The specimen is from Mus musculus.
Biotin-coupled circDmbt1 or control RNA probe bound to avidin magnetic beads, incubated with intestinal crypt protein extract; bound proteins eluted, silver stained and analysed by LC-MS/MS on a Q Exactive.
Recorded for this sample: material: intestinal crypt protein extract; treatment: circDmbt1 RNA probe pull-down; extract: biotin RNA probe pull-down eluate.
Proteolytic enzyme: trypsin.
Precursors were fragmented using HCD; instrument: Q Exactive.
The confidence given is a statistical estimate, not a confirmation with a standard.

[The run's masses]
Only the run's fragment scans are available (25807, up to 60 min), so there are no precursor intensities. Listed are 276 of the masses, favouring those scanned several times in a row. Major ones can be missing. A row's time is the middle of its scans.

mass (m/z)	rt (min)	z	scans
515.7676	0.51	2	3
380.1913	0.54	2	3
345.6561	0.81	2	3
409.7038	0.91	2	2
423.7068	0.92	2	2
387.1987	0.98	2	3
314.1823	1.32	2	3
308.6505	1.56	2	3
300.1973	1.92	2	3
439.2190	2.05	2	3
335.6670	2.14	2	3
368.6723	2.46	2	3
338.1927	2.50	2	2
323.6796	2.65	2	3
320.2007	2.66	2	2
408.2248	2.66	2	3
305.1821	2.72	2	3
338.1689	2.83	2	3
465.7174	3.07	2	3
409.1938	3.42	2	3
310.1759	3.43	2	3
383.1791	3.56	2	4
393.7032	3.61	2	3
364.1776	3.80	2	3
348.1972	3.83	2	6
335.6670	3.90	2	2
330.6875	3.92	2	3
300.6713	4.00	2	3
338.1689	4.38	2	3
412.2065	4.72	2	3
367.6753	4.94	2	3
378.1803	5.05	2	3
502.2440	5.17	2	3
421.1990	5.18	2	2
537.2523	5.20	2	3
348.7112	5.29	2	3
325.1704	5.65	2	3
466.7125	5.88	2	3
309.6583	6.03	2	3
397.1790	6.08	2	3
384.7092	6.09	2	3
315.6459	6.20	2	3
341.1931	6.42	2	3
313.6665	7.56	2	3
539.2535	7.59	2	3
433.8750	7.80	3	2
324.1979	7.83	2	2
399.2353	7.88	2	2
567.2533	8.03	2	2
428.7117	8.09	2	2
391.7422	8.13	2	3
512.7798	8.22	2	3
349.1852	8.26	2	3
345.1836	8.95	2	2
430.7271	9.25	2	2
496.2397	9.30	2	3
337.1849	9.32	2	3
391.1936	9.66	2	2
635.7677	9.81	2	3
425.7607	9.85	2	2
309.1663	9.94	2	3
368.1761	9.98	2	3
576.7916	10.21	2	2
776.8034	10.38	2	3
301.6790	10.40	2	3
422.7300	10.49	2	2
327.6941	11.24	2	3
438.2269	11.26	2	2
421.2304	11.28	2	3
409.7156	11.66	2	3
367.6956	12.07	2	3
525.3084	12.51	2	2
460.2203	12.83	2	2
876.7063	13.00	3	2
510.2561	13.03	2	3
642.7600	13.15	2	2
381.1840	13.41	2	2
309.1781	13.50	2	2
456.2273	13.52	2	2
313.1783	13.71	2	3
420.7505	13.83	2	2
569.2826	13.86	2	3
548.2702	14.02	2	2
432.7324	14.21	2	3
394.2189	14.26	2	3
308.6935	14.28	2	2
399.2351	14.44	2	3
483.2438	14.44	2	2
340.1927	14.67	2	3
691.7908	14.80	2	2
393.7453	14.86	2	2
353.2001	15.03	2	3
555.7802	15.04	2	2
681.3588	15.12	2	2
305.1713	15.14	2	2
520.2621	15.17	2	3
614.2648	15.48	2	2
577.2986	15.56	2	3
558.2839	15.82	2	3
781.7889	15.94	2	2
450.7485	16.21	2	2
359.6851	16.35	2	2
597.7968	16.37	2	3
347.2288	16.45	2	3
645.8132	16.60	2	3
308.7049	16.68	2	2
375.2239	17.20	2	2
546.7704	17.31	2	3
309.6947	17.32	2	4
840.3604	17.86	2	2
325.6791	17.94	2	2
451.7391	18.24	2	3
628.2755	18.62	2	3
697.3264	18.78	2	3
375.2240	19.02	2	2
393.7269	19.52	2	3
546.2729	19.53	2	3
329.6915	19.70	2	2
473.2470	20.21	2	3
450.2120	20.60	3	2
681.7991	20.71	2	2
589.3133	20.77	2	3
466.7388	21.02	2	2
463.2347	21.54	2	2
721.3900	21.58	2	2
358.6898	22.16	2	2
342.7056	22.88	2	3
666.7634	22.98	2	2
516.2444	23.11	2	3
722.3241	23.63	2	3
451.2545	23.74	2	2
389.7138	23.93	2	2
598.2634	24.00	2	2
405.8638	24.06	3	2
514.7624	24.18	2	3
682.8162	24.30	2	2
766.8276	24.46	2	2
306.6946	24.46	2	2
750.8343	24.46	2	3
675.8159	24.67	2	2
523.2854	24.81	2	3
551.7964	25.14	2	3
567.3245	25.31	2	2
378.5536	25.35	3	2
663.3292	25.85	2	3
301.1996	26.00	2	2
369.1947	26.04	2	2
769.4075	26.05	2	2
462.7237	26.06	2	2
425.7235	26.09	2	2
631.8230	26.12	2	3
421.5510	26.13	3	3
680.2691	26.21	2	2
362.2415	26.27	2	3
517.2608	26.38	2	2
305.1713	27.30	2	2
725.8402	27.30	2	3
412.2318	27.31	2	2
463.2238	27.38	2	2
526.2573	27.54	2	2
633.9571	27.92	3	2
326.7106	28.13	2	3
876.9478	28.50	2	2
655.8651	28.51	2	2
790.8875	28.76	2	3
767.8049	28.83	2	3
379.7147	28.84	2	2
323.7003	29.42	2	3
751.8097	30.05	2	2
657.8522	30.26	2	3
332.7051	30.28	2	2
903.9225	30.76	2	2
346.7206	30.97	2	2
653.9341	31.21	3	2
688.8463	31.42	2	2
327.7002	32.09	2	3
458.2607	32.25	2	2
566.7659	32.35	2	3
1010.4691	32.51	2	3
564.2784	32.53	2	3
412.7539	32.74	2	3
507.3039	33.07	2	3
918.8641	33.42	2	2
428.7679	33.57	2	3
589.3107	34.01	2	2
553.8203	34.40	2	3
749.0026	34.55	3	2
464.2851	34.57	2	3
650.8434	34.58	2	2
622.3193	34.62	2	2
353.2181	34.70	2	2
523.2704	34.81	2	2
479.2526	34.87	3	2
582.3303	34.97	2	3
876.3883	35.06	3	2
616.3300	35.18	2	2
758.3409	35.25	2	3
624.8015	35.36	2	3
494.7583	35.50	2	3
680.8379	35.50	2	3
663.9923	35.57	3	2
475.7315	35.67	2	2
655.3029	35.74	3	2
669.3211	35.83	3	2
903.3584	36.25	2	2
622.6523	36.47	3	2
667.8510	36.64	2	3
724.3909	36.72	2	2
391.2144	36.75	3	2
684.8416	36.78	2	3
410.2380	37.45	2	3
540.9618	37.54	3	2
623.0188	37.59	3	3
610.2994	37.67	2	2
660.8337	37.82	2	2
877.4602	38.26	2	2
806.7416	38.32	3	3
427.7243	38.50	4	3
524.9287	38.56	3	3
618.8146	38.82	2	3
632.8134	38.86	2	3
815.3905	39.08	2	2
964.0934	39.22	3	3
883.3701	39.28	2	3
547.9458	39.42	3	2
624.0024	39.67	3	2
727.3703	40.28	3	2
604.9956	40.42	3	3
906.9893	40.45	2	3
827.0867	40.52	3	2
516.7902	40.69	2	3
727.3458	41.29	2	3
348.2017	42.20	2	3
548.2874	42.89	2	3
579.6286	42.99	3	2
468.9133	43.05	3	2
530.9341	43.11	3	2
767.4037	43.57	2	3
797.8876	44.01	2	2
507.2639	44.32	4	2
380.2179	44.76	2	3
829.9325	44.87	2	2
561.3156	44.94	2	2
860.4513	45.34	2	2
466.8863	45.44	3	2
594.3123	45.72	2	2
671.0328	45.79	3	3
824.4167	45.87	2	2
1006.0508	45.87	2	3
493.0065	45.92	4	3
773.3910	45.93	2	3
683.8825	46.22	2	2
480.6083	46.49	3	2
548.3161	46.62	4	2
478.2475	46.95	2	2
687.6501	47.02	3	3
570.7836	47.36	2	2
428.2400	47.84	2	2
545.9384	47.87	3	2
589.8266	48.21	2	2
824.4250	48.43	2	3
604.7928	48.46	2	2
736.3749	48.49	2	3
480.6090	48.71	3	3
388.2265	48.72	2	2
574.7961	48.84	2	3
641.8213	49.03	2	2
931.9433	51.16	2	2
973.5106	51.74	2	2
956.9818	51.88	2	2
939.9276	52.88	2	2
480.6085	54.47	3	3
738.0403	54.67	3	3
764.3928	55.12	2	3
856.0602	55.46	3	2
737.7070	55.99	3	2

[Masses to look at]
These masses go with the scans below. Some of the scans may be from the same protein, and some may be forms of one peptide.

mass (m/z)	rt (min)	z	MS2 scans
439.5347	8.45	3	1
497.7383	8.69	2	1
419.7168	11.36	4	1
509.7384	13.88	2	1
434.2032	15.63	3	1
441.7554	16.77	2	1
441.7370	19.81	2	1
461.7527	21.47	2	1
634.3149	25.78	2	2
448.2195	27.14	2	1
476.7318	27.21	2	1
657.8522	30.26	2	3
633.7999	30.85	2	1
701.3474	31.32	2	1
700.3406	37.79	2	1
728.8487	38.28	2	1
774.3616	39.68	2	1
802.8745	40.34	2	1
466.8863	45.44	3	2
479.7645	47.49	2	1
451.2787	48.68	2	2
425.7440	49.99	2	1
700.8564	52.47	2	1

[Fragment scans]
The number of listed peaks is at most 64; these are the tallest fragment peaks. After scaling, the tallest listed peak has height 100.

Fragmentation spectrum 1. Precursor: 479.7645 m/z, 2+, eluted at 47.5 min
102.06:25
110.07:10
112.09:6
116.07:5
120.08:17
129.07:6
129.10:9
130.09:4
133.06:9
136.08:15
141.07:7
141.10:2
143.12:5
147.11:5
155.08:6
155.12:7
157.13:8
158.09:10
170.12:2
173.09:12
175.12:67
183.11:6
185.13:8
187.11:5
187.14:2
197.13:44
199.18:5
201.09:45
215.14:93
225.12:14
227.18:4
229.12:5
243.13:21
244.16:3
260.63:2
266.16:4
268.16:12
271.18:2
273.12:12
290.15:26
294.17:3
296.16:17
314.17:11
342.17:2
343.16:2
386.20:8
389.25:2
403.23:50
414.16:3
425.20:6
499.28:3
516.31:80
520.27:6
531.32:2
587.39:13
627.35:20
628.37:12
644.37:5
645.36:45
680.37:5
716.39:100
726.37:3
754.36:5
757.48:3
Peak assignments: a1 102.06, imm R-NH3 112.09, int(LA-CO) 157.13, y1-NH3 158.09, int(AE-CO) 173.09, y1 175.12, int(LA) 185.13, int(LL-CO) 199.18, int(AE) 201.09, a2 215.14, b2-H2O 225.12, int(LL) 227.18, int(LD) 229.12, b2 243.13, y2-NH3 273.12, y2 290.15, b3-H2O 296.16, b3 314.17, y3-NH3 386.20, y3 403.23, b4-H2O 425.20, y4-NH3 499.28, y4 516.31, y5-H2O 627.35, y5 645.36, y6 716.39
Match: ELAELLDR
Conf.: very strong, 99%

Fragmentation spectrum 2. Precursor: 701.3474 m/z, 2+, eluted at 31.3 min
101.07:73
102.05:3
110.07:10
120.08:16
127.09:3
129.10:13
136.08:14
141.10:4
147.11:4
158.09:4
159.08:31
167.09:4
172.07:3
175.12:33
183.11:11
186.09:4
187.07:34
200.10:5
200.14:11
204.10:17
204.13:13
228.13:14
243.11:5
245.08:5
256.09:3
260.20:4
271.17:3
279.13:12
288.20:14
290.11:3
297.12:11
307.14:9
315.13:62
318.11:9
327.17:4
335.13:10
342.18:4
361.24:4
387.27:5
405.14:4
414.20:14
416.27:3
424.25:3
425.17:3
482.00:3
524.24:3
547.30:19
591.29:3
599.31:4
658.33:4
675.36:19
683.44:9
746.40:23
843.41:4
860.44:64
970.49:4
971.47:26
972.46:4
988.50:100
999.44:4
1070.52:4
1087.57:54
Peak assignments: imm Q 101.07, y1-NH3 158.09, a2 159.08, y1 175.12, int(NA) 186.09, b2 187.07, int(AQ) 200.10, int(QV-CO) 200.14, int(QV) 228.13, int(QN) 243.11, y2-NH3 271.17, y2 288.20, b3-H2O 297.12, b3 315.13, int(VQN) 342.18, y3 387.27, b4 414.20, b5-H2O 524.24, y4 547.30, y5-NH3 658.33, y5 675.36, y6 746.40, y7-NH3 843.41, y7 860.44, y8-NH3 971.47, y8 988.50, y9 1087.57
Match: DAQVQNAQC[+57.0215]VLR
Conf.: very strong, 99%

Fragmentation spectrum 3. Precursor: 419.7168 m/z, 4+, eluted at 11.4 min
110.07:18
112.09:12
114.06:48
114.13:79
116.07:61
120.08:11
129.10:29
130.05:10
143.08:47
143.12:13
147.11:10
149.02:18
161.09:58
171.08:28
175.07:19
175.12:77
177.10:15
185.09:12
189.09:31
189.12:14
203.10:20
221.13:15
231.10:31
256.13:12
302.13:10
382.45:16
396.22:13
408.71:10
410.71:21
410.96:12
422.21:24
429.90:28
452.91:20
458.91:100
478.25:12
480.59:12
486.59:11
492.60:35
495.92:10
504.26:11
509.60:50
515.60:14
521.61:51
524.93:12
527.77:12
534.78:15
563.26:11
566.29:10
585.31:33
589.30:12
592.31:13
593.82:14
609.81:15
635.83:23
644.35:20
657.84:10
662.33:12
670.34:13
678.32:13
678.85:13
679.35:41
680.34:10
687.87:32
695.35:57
Peak assignments: imm H 110.07, imm R-NH3 112.09, b1 114.06, int(ST-CO) 161.09, int(ST-H2O) 171.08, int(SS) 175.07, y1 175.12, int(TT-H2O) 185.09, int(ST) 189.09, int(TT) 203.10, b3 302.13, y10 3+ 396.22, y7 2+ 408.71, b8-NH3 2+ 422.21, y11 3+ 429.90, y12 3+ 458.91, y8-NH3 2+ 478.25, y13 3+ 492.60, y14 3+ 521.61, y9-NH3 2+ 534.78, y10-NH3 2+ 585.31, y5 592.31, y10 2+ 593.82, y11-NH3 2+ 635.83, y11 2+ 644.35, y12-H2O 2+ 678.85, y12-NH3 2+ 679.35, y12 2+ 687.87
Match: [+42.0106]-ASTSTTIRSHSSSRR
Conf.: very strong, 99%

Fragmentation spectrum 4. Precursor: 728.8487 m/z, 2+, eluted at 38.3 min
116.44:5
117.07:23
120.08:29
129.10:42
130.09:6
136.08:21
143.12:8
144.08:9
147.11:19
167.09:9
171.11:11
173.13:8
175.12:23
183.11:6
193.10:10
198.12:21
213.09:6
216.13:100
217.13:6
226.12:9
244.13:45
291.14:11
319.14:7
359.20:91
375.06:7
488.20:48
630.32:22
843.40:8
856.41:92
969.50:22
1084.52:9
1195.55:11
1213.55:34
Peak assignments: a1 117.07, y1 175.12, int(DP) 213.09, a2 216.13, b2-H2O 226.12, b2 244.13, y3 359.20, b4 488.20, y6 630.32, y8 856.41, y9 969.50, y10 1084.52, b11 1195.55
Match: [+57.0215]-SVEDLPEGVDPSR
Conf.: moderate, 65%

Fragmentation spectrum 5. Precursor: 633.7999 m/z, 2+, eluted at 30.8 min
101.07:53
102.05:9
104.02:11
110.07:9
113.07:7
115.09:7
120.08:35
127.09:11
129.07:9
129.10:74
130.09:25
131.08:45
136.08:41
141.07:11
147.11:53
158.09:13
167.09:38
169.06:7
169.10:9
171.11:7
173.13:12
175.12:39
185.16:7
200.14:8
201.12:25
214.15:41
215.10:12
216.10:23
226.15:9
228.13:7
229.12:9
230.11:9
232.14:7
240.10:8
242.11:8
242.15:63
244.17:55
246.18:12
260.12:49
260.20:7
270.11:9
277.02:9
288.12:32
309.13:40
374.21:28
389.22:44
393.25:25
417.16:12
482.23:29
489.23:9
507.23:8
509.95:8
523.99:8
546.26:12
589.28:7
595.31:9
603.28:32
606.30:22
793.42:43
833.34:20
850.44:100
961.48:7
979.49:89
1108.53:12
Peak assignments: imm E 102.05, a1 131.08, imm Y 136.08, y1-NH3 158.09, y1 175.12, y2 232.14, a2 260.12, b2-H2O 270.11, b2 288.12, b3 417.16, y4 482.23, y10-NH3 2+ 546.26, y5 595.31, y7 793.42, y8 850.44, y9-H2O 961.48, y9 979.49, y10 1108.53
Match: [+57.0215]-TEEGPTLSYGR
Conf.: moderate, 80%
Could also be: TE[+57.0215]EGPTLSYGR - very weak, 5%

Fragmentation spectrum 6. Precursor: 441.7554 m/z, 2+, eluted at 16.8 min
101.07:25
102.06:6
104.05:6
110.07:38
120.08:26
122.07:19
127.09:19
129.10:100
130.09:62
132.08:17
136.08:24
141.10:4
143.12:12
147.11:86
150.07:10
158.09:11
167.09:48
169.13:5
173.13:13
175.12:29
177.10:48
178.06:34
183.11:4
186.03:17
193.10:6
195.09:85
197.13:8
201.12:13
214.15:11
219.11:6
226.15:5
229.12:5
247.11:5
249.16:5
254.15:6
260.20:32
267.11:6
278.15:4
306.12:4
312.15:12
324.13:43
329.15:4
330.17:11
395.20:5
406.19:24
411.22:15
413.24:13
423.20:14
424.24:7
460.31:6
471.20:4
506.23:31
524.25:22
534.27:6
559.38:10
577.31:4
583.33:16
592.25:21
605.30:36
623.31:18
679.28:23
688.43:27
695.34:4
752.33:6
Peak assignments: imm E 102.06, imm H 110.07, y1-H2O 129.10, y1-NH3 130.09, y1 147.11, a2 167.09, int(VT-CO) 173.13, int(VT-H2O) 183.11, b2 195.09, int(VT) 201.12, int(EV) 229.12, y2 260.20, int(HE) 267.11, b3-H2O 306.12, int(EVT-H2O) 312.15, b3 324.13, int(EVT) 330.17, a4 395.20, y7 2+ 413.24, b4 423.20, y4 460.31, b5-H2O 506.23, b5 524.25, y5 559.38, b6-H2O 605.30, b6 623.31, y6 688.43
Match: GHEVTVLK
Conf.: very strong, 99%

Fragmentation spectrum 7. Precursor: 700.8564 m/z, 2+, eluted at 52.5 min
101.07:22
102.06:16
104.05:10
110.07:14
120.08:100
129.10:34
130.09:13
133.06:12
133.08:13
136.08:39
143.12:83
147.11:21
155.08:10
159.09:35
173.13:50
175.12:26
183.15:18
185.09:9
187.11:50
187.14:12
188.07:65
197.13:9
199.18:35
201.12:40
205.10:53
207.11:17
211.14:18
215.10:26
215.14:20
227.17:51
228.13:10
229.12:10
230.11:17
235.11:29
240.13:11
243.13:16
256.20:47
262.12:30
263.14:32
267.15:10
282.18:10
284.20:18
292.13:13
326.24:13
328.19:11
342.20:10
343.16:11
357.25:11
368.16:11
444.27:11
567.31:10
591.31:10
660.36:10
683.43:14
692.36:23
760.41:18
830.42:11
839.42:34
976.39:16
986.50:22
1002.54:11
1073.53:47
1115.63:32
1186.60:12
Peak assignments: imm E 102.06, imm F 120.08, y1 175.12, a2 187.11, b2 215.10, b3 328.19, y5 591.31, y6 692.36, y7 839.42, y8 986.50, y9 1073.53, y10 1186.60
Match: DVISFFTTSVER
Conf.: very strong, 99%

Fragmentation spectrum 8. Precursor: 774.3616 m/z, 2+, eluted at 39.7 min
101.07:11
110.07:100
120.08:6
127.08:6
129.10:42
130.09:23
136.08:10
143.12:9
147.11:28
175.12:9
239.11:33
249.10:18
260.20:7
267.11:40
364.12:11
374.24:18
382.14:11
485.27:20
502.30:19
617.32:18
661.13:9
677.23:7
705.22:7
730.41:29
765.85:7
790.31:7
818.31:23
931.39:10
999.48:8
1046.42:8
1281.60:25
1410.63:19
Peak assignments: imm Q 101.07, imm H 110.07, y1-H2O 129.10, y1-NH3 130.09, imm Y 136.08, y1 147.11, a2 239.11, b2-H2O 249.10, y2 260.20, b2 267.11, b3-H2O 364.12, y4 374.24, b3 382.14, y5-NH3 485.27, y5 502.30, y6 617.32, a5 677.23, b5 705.22, y7 730.41, parent-NH3 2+ 765.85, a6 790.31, b6 818.31, b7 931.39, b8 1046.42, y11 1281.60, y12 1410.63
Match: HEDC[+57.0215]YILDQGGLK
Conf.: very strong, 99%

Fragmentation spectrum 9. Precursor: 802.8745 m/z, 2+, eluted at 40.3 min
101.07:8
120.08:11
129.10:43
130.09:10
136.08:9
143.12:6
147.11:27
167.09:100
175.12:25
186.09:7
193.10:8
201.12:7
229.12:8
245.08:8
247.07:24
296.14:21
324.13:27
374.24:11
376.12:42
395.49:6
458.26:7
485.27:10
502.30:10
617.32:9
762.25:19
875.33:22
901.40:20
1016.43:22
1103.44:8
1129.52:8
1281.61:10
Peak assignments: imm Q 101.07, y1-H2O 129.10, y1-NH3 130.09, imm Y 136.08, y1 147.11, a1 167.09, int(QG) 186.09, int(LD-CO) 201.12, int(LD) 229.12, int(ED) 245.08, a2 296.14, b2 324.13, y4 374.24, y5-NH3 485.27, y5 502.30, y6 617.32, b5 762.25, b6 875.33, b8 1103.44, y11 1281.61
Match: H[+57.0215]EDC[+57.0215]YILDQGGLK
Conf.: weak, 50%
Could also be: [+57.0215]-HEDC[+57.0215]YILDQGGLK - very weak, 15%; HE[+57.0215]DC[+57.0215]YILDQGGLK - very weak, 10%

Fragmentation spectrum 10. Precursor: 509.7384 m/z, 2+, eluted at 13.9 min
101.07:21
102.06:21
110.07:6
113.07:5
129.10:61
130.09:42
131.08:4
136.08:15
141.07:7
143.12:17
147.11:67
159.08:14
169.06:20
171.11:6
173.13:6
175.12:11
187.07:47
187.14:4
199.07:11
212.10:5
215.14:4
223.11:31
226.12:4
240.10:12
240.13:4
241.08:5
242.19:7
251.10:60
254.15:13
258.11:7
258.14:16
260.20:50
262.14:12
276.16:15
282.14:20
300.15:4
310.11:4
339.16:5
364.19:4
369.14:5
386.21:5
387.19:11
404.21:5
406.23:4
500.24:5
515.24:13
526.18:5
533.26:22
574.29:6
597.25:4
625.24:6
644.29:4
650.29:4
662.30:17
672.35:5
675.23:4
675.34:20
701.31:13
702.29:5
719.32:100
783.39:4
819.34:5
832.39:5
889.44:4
Peak assignments: imm Q 101.07, a1 102.06, y1-H2O 129.10, y1-NH3 130.09, int(GL-CO) 143.12, y1 147.11, a2 159.08, b2-H2O 169.06, int(GL) 171.11, b2 187.07, int(EQ-H2O) 240.10, int(EQ) 258.11, y2-H2O 258.14, y2 276.16, b3-H2O 282.14, b3 300.15, b4-H2O 339.16, y3-NH3 387.19, y3 404.21, y4-H2O 515.24, y4 533.26, b6-H2O 597.25, y5-H2O 644.29, y5 662.30, y6-H2O 701.31, y6-NH3 702.29, y6 719.32
Match: EGLGEEQEK
Conf.: very strong, 99%

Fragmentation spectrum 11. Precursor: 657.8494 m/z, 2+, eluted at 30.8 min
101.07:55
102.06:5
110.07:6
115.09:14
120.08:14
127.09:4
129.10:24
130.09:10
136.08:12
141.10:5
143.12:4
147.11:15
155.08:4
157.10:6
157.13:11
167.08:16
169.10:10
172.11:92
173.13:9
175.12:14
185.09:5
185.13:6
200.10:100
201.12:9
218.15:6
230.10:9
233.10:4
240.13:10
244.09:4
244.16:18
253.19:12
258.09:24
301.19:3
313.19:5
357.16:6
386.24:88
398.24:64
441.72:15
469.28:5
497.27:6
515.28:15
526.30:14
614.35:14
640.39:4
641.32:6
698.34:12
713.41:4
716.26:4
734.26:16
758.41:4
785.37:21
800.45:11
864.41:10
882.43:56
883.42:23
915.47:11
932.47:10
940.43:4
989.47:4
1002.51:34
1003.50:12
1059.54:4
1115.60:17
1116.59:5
Peak assignments: a1 101.07, imm E 102.06, y1-H2O 129.10, y1-NH3 130.09, int(PA-CO) 141.10, y1 147.11, int(AI-CO) 157.13, int(PA) 169.10, a2 172.11, int(AI) 185.13, b2 200.10, y2-NH3 201.12, y2 218.15, int(PAA) 240.13, b3 313.19, y4 386.24, y5-H2O 497.27, y5 515.28, y6 614.35, y7 713.41, y8 800.45, y9 915.47, y10 1002.51, y11 1115.60
Match: [+57.0215]-AAISDSVVEPAAK
Conf.: moderate, 65%

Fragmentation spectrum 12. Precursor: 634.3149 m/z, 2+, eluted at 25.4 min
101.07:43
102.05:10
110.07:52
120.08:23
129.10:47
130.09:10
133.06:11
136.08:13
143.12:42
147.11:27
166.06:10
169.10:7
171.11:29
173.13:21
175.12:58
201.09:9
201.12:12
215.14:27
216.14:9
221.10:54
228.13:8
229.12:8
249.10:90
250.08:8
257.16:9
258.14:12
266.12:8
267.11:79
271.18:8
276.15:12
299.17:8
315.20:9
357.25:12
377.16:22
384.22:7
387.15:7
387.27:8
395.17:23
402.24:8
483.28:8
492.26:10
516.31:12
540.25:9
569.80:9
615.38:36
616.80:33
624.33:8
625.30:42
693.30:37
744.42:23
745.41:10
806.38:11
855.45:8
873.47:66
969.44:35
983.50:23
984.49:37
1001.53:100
Peak assignments: imm Q 101.07, a1 102.05, imm H 110.07, y1 175.12, int(EV-CO) 201.12, int(EV) 229.12, b2-H2O 249.10, int(HQ) 266.12, b2 267.11, y2-NH3 271.18, b3-H2O 377.16, int(QEE) 387.15, y3 387.27, b3 395.17, y8-H2O 2+ 492.26, y4 516.31, y9 2+ 569.80, y5 615.38, y6 744.42, y7-H2O 855.45, y7 873.47, y8 1001.53
Match: EHQEEVEVLR
Conf.: very strong, 99%

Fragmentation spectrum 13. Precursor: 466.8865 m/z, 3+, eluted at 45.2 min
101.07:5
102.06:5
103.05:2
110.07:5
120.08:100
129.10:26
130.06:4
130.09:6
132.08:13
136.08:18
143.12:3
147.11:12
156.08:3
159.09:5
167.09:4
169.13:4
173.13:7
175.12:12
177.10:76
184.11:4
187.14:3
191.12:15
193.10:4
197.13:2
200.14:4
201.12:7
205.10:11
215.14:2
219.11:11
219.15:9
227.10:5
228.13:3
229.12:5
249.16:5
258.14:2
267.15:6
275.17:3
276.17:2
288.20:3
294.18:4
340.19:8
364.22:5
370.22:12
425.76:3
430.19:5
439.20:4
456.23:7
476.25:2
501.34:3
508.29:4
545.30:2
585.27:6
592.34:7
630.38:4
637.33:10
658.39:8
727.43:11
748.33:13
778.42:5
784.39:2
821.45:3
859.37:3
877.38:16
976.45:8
Peak assignments: imm E 102.06, imm H 110.07, imm F 120.08, imm Y 136.08, y1 175.12, a2 177.10, int(FA-CO) 191.12, int(VE-CO) 201.12, b2 205.10, int(FA) 219.11, int(VE) 229.12, y6-H2O 2+ 430.19, y6 2+ 439.20, y3 456.23, y4 585.27, y5 748.33, y6-H2O 859.37, y6 877.38, y7 976.45
Match: GFAFVEYESH[+57.0215]R
Conf.: moderate, 70%

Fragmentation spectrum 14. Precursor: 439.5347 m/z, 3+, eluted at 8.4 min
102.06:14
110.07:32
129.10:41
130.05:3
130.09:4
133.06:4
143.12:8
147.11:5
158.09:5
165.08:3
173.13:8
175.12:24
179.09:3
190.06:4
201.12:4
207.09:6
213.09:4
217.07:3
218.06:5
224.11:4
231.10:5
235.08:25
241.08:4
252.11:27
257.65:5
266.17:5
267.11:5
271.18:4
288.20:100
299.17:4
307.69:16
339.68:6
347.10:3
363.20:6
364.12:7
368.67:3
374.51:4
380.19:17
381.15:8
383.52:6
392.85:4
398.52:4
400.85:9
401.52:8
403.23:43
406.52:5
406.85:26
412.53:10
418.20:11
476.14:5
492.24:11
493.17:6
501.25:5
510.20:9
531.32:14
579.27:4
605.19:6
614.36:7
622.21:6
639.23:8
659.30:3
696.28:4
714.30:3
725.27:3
Peak assignments: imm E 102.06, imm H 110.07, y1-NH3 158.09, y1 175.12, a2 224.11, b2-NH3 235.08, b2 252.11, y4-NH3 2+ 257.65, y4 2+ 266.17, int(HE) 267.11, y2-NH3 271.18, y2 288.20, y5-CH4SO 2+ 307.69, y5 2+ 339.68, b3-NH3 364.12, b3 381.15, y9 3+ 401.52, y3 403.23, parent-CH4SO 3+ 418.20, b4-NH3 493.17, b4 510.20, y4 531.32, y5-CH4SO 614.36, b5-NH3 622.21, b5 639.23
Match: NHEEEM[+15.9949]KDLR
Conf.: very strong, 99%

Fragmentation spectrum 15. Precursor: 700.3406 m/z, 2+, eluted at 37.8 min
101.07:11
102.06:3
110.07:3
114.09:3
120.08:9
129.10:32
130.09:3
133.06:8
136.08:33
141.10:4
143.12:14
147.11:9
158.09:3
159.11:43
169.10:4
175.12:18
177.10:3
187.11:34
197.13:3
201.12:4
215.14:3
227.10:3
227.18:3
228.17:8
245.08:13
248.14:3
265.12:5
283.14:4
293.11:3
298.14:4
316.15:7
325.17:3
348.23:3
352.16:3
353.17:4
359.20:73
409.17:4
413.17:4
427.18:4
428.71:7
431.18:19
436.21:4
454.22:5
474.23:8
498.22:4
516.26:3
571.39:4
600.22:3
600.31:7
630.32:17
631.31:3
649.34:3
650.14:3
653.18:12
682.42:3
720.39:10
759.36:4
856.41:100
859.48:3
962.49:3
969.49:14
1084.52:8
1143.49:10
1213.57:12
Peak assignments: imm E 102.06, y1-NH3 158.09, a2 159.11, b2-H2O 169.10, y1 175.12, b2 187.11, int(PE) 227.10, int(ED) 245.08, b3-H2O 298.14, b3 316.15, y3 359.20, b4-H2O 413.17, y8 2+ 428.71, b4 431.18, y4 474.23, int(PEGVD) 498.22, y6 630.32, y7 759.36, y8 856.41, y9 969.49, y10 1084.52, y11 1213.57
Match: SVEDLPEGVDPSR
Conf.: very strong, 99%

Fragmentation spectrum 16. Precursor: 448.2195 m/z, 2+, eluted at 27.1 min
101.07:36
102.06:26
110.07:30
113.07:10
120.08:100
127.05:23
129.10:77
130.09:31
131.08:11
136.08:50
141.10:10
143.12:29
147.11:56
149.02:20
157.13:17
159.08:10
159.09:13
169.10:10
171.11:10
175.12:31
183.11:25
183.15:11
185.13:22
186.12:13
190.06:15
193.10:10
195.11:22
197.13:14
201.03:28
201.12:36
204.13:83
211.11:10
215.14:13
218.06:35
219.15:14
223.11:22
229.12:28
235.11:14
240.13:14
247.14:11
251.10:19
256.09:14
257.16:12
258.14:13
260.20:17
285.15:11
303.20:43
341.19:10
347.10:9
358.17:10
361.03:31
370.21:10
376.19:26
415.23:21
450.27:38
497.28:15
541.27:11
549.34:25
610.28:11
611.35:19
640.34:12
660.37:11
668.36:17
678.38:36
Peak assignments: imm E 102.06, imm F 120.08, y1-H2O 129.10, y1-NH3 130.09, y1 147.11, y2-H2O 186.12, a2 190.06, y2 204.13, b2 218.06, y3 303.20, b3 347.10, int(EVF-H2O) 358.17, int(EVF) 376.19, y4 450.27, y5 549.34, y6-H2O 660.37, y6 678.38
Match: GC[+57.0215]EVFVGK
Conf.: very strong, 99%

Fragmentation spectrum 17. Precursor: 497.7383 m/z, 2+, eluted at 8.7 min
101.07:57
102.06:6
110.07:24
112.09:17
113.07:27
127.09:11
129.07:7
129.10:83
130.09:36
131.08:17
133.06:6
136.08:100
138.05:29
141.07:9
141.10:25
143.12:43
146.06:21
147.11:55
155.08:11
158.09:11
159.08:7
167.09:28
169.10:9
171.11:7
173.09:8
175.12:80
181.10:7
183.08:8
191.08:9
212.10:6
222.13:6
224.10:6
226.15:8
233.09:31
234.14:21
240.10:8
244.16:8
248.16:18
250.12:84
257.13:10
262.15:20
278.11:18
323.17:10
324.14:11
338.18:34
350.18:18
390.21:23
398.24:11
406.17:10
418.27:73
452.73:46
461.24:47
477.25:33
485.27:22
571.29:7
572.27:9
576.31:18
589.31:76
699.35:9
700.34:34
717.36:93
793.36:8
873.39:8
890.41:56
Peak assignments: imm Q 101.07, imm R-NH3 112.09, imm Y 136.08, y1-NH3 158.09, y1 175.12, a2 250.12, y2 262.15, b2 278.11, y6-H2O 2+ 350.18, y3 390.21, b3 406.17, y4 461.24, y5-H2O 571.29, y5-NH3 572.27, y5 589.31, y6-H2O 699.35, y6-NH3 700.34, y6 717.36
Match: NYQQAQSR
Conf.: very strong, 99%

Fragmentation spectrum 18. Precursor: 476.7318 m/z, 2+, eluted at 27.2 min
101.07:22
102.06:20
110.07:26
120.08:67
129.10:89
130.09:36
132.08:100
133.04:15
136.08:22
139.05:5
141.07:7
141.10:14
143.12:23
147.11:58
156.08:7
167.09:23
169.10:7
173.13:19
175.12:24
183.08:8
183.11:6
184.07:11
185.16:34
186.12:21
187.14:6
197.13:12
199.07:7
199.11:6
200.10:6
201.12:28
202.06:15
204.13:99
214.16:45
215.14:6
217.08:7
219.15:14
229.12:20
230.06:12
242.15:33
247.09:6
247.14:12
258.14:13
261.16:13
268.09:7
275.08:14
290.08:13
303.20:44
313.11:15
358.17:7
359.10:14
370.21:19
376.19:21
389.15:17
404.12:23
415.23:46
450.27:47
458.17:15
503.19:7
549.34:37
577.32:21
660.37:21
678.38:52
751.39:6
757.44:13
Against scan 16, this peptide measures about 57.02 Da heavier. Recurring here: that scan's y1, y2, y3, y4, y5 and y6. Moved by the same mass: that scan's b2 to 275.08, b3 to 404.12.
Peak assignments: imm E 102.06, imm F 120.08, y1-H2O 129.10, y1-NH3 130.09, imm C(cam) 133.04, y1 147.11, y2-H2O 186.12, y2 204.13, a2 247.09, b2 275.08, y3 303.20, int(EVF-H2O) 358.17, int(EVF) 376.19, int(C[+57.0215]EV) 389.15, b3 404.12, y4 450.27, b4 503.19, y5 549.34, y6-H2O 660.37, y6 678.38
Match: [+57.0215]-GC[+57.0215]EVFVGK
Conf.: strong, 90%

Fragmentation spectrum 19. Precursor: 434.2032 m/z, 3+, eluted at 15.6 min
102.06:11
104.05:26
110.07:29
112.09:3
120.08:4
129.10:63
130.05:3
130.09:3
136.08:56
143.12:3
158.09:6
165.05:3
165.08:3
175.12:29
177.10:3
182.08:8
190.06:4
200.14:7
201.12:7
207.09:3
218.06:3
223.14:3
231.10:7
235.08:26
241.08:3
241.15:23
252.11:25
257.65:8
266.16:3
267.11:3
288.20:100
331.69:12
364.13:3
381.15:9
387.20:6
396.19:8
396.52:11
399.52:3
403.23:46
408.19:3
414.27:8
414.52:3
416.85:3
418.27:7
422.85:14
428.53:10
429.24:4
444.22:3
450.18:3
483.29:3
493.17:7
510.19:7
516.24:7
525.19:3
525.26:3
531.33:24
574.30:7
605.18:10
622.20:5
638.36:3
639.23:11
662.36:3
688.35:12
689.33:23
Against scan 14, this peptide measures about 15.99 Da lighter. Recurring here: scan 14's b3, b4, b5, y1, y2, y3, y4 and y4 2+. Moved by the same mass, divided by the ion's charge: scan 14's y5 2+ to 331.69, y9 3+ to 396.19.
Peak assignments: imm E 102.06, imm M 104.05, imm H 110.07, imm R-NH3 112.09, y1-NH3 158.09, y1 175.12, b2-NH3 235.08, b2 252.11, y4-NH3 2+ 257.65, y4 2+ 266.16, int(HE) 267.11, y2 288.20, y5 2+ 331.69, b3-NH3 364.13, b3 381.15, y6-H2O 2+ 387.20, y9 3+ 396.19, y9 3+ iso1 396.52, y3 403.23, parent-NH3 3+ 428.53, b4-NH3 493.17, b4 510.19, y8-H2O 2+ 516.24, y4 531.33, b5-NH3 622.20, b5 639.23, y5 662.36
Match: NHEEEMKDLR
Conf.: very strong, 99%

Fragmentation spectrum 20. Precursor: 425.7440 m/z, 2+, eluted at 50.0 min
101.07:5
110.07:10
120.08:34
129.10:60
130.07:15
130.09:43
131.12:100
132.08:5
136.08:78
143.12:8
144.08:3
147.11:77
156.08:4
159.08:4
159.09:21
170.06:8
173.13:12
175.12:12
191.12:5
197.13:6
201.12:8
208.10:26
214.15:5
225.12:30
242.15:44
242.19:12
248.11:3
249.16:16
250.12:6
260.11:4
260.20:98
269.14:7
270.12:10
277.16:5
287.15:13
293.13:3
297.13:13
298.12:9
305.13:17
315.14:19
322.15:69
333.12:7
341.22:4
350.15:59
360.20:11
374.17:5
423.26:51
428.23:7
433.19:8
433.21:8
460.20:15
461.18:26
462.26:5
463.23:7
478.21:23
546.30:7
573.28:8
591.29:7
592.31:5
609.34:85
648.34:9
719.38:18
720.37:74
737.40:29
Peak assignments: imm Q 101.07, imm F 120.08, y1-H2O 129.10, y1-NH3 130.09, y1 147.11, a2 214.15, b2-NH3 225.12, b2 242.15, y2-H2O 242.19, y2 260.20, int(MAF) 350.15, int(QMAF) 478.21, b5-H2O 573.28, b5 591.29, y5-NH3 592.31, y5 609.34, y6-NH3 720.37, y6 737.40
Match: IQMAFLK
Conf.: weak, 55%
Could also be: QIMAFLK - very weak, 15%

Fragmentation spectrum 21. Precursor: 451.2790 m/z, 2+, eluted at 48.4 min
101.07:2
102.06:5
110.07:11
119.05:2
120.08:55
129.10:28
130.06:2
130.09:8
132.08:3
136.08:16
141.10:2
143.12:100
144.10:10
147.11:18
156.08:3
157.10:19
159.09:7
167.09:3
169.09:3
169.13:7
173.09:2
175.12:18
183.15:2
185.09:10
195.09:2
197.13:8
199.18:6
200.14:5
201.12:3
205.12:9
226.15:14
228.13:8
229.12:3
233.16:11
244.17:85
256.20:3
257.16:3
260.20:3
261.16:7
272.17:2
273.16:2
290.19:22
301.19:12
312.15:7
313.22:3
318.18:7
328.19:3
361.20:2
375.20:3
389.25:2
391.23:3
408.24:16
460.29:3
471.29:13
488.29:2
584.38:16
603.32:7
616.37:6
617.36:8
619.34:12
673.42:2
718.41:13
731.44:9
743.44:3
Peak assignments: imm F 120.08, y1-H2O 129.10, y1-NH3 130.09, a1 143.12, y1 147.11, y2-H2O 226.15, int(IGG) 228.13, int(FI-CO) 233.16, y2 244.17, int(FI) 261.16, a2 290.19, b2 318.18, int(FIGG) 375.20, a4 460.29, y5 471.29, b4 488.29, y6 584.38, y7 731.44
Match: [+57.0215]-LFIGGIPK
Conf.: strong, 90%

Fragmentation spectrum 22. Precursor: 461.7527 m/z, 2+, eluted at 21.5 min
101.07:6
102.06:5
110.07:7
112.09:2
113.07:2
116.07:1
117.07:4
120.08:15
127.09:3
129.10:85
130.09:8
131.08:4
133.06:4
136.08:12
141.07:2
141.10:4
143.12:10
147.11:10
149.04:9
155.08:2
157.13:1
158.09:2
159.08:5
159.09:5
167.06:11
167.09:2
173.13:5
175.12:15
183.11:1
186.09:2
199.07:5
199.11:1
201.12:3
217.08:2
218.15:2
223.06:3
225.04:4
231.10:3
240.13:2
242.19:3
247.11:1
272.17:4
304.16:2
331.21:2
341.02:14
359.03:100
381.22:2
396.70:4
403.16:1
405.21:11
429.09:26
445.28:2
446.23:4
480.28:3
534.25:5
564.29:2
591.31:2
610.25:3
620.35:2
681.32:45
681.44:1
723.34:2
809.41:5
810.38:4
Peak assignments: imm E 102.06, imm R-NH3 112.09, imm F 120.08, y1-NH3 158.09, y1 175.12, b2 242.19, y2 304.16, y6-NH3 2+ 396.70, y3 405.21, y4 534.25, y5 681.32, y6 809.41
Match: LKFETER
Conf.: very strong, 99%

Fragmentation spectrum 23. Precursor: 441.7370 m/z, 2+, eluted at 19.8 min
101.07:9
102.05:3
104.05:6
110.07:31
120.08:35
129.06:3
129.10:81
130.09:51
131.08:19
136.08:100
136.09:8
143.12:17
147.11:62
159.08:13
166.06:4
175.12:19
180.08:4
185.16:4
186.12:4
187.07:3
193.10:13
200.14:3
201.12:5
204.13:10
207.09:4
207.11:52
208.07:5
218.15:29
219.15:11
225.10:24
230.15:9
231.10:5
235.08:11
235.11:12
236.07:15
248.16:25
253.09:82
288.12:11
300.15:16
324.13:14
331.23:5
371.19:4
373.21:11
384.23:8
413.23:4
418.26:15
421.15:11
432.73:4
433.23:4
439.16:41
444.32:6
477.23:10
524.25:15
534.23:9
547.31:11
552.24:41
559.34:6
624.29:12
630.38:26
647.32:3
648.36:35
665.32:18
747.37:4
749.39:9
Peak assignments: imm E 102.05, imm H 110.07, y1-H2O 129.10, y1-NH3 130.09, y1 147.11, a1 159.08, b1 187.07, y2-H2O 200.14, y2-NH3 201.12, y2 218.15, b2 324.13, y3 331.23, b3-H2O 421.15, parent-H2O 2+ 432.73, b3 439.16, y4 444.32, a4 524.25, b4-H2O 534.23, b4 552.24, y5 559.34, b5-H2O 647.32, b5 665.32
Match: [+57.0215]-EHDIIAK
Conf.: moderate, 75%

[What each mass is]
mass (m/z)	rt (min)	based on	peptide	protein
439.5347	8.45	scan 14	NHEEEM[+15.9949]KDLR	KRT10 of Homo sapiens (or a close relative), a contaminant
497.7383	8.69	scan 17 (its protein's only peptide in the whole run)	NYQQAQSR	Grb7 (rests on one peptide)
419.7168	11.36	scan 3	[+42.0106]-ASTSTTIRSHSSSRR	KRT6A of Homo sapiens (or a close relative), a contaminant
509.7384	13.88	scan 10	EGLGEEQEK	Soat2
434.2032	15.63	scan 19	NHEEEMKDLR	KRT10 of Homo sapiens (or a close relative), a contaminant
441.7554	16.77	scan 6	GHEVTVLK	Ugt2a3
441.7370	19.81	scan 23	[+57.0215]-EHDIIAK (uncertain)	-
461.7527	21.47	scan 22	LKFETER	Krt20 (or a close relative)
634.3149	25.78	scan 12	EHQEEVEVLR	Krt20 (or a close relative)
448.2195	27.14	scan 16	GC[+57.0215]EVFVGK	Rbm47 (or a close relative)
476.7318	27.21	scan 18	[+57.0215]-GC[+57.0215]EVFVGK	Rbm47 (or a close relative)
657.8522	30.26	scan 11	[+57.0215]-AAISDSVVEPAAK (uncertain)	Vil1, if the peptide is right
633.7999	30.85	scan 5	[+57.0215]-TEEGPTLSYGR (site uncertain)	Matr3
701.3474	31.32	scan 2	DAQVQNAQC[+57.0215]VLR	Krt20 (or a close relative)
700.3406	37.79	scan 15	SVEDLPEGVDPSR	Vil1
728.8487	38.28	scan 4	[+57.0215]-SVEDLPEGVDPSR (uncertain)	Vil1, if the peptide is right
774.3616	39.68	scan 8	HEDC[+57.0215]YILDQGGLK	Vil1
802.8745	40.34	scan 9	H[+57.0215]EDC[+57.0215]YILDQGGLK (only a guess)	Vil1, if the peptide is right
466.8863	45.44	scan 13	GFAFVEYESH[+57.0215]R (uncertain)	Rbm47 (or a close relative), if the peptide is right
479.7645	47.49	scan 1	ELAELLDR	Soat2
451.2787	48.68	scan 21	[+57.0215]-LFIGGIPK	Rbm47
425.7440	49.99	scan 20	IQMAFLK (uncertain)	-
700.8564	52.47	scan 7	DVISFFTTSVER	Cyp3a13

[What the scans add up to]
- Scans 1 and 10: 2 peptides of Sterol O-acyltransferase 2 (Soat2, O88908). These scans cover residues 12-20 and 58-65 of its 525 residues.
- Scans 2, 12 and 22: 3 peptides of Keratin, type I cytoskeletal 20 (Krt20, Q9D312). These scans cover residues 140-151, 164-170 and 214-223 of its 431 residues.
- Scans 8 and 15: 2 peptides of Villin-1 (Vil1, Q62468). These scans cover residues 282-294 and 776-788 of its 827 residues. Scans 4, 9 and 11 may belong here too.
- Scans 16, 18 and 21: 2 peptides of RNA-binding protein 47 (Rbm47, Q91WT8). These scans cover residues 70-77 and 153-160 of its 590 residues. 1 of the peptides could also come from a close relative. Scan 13 may belong here too.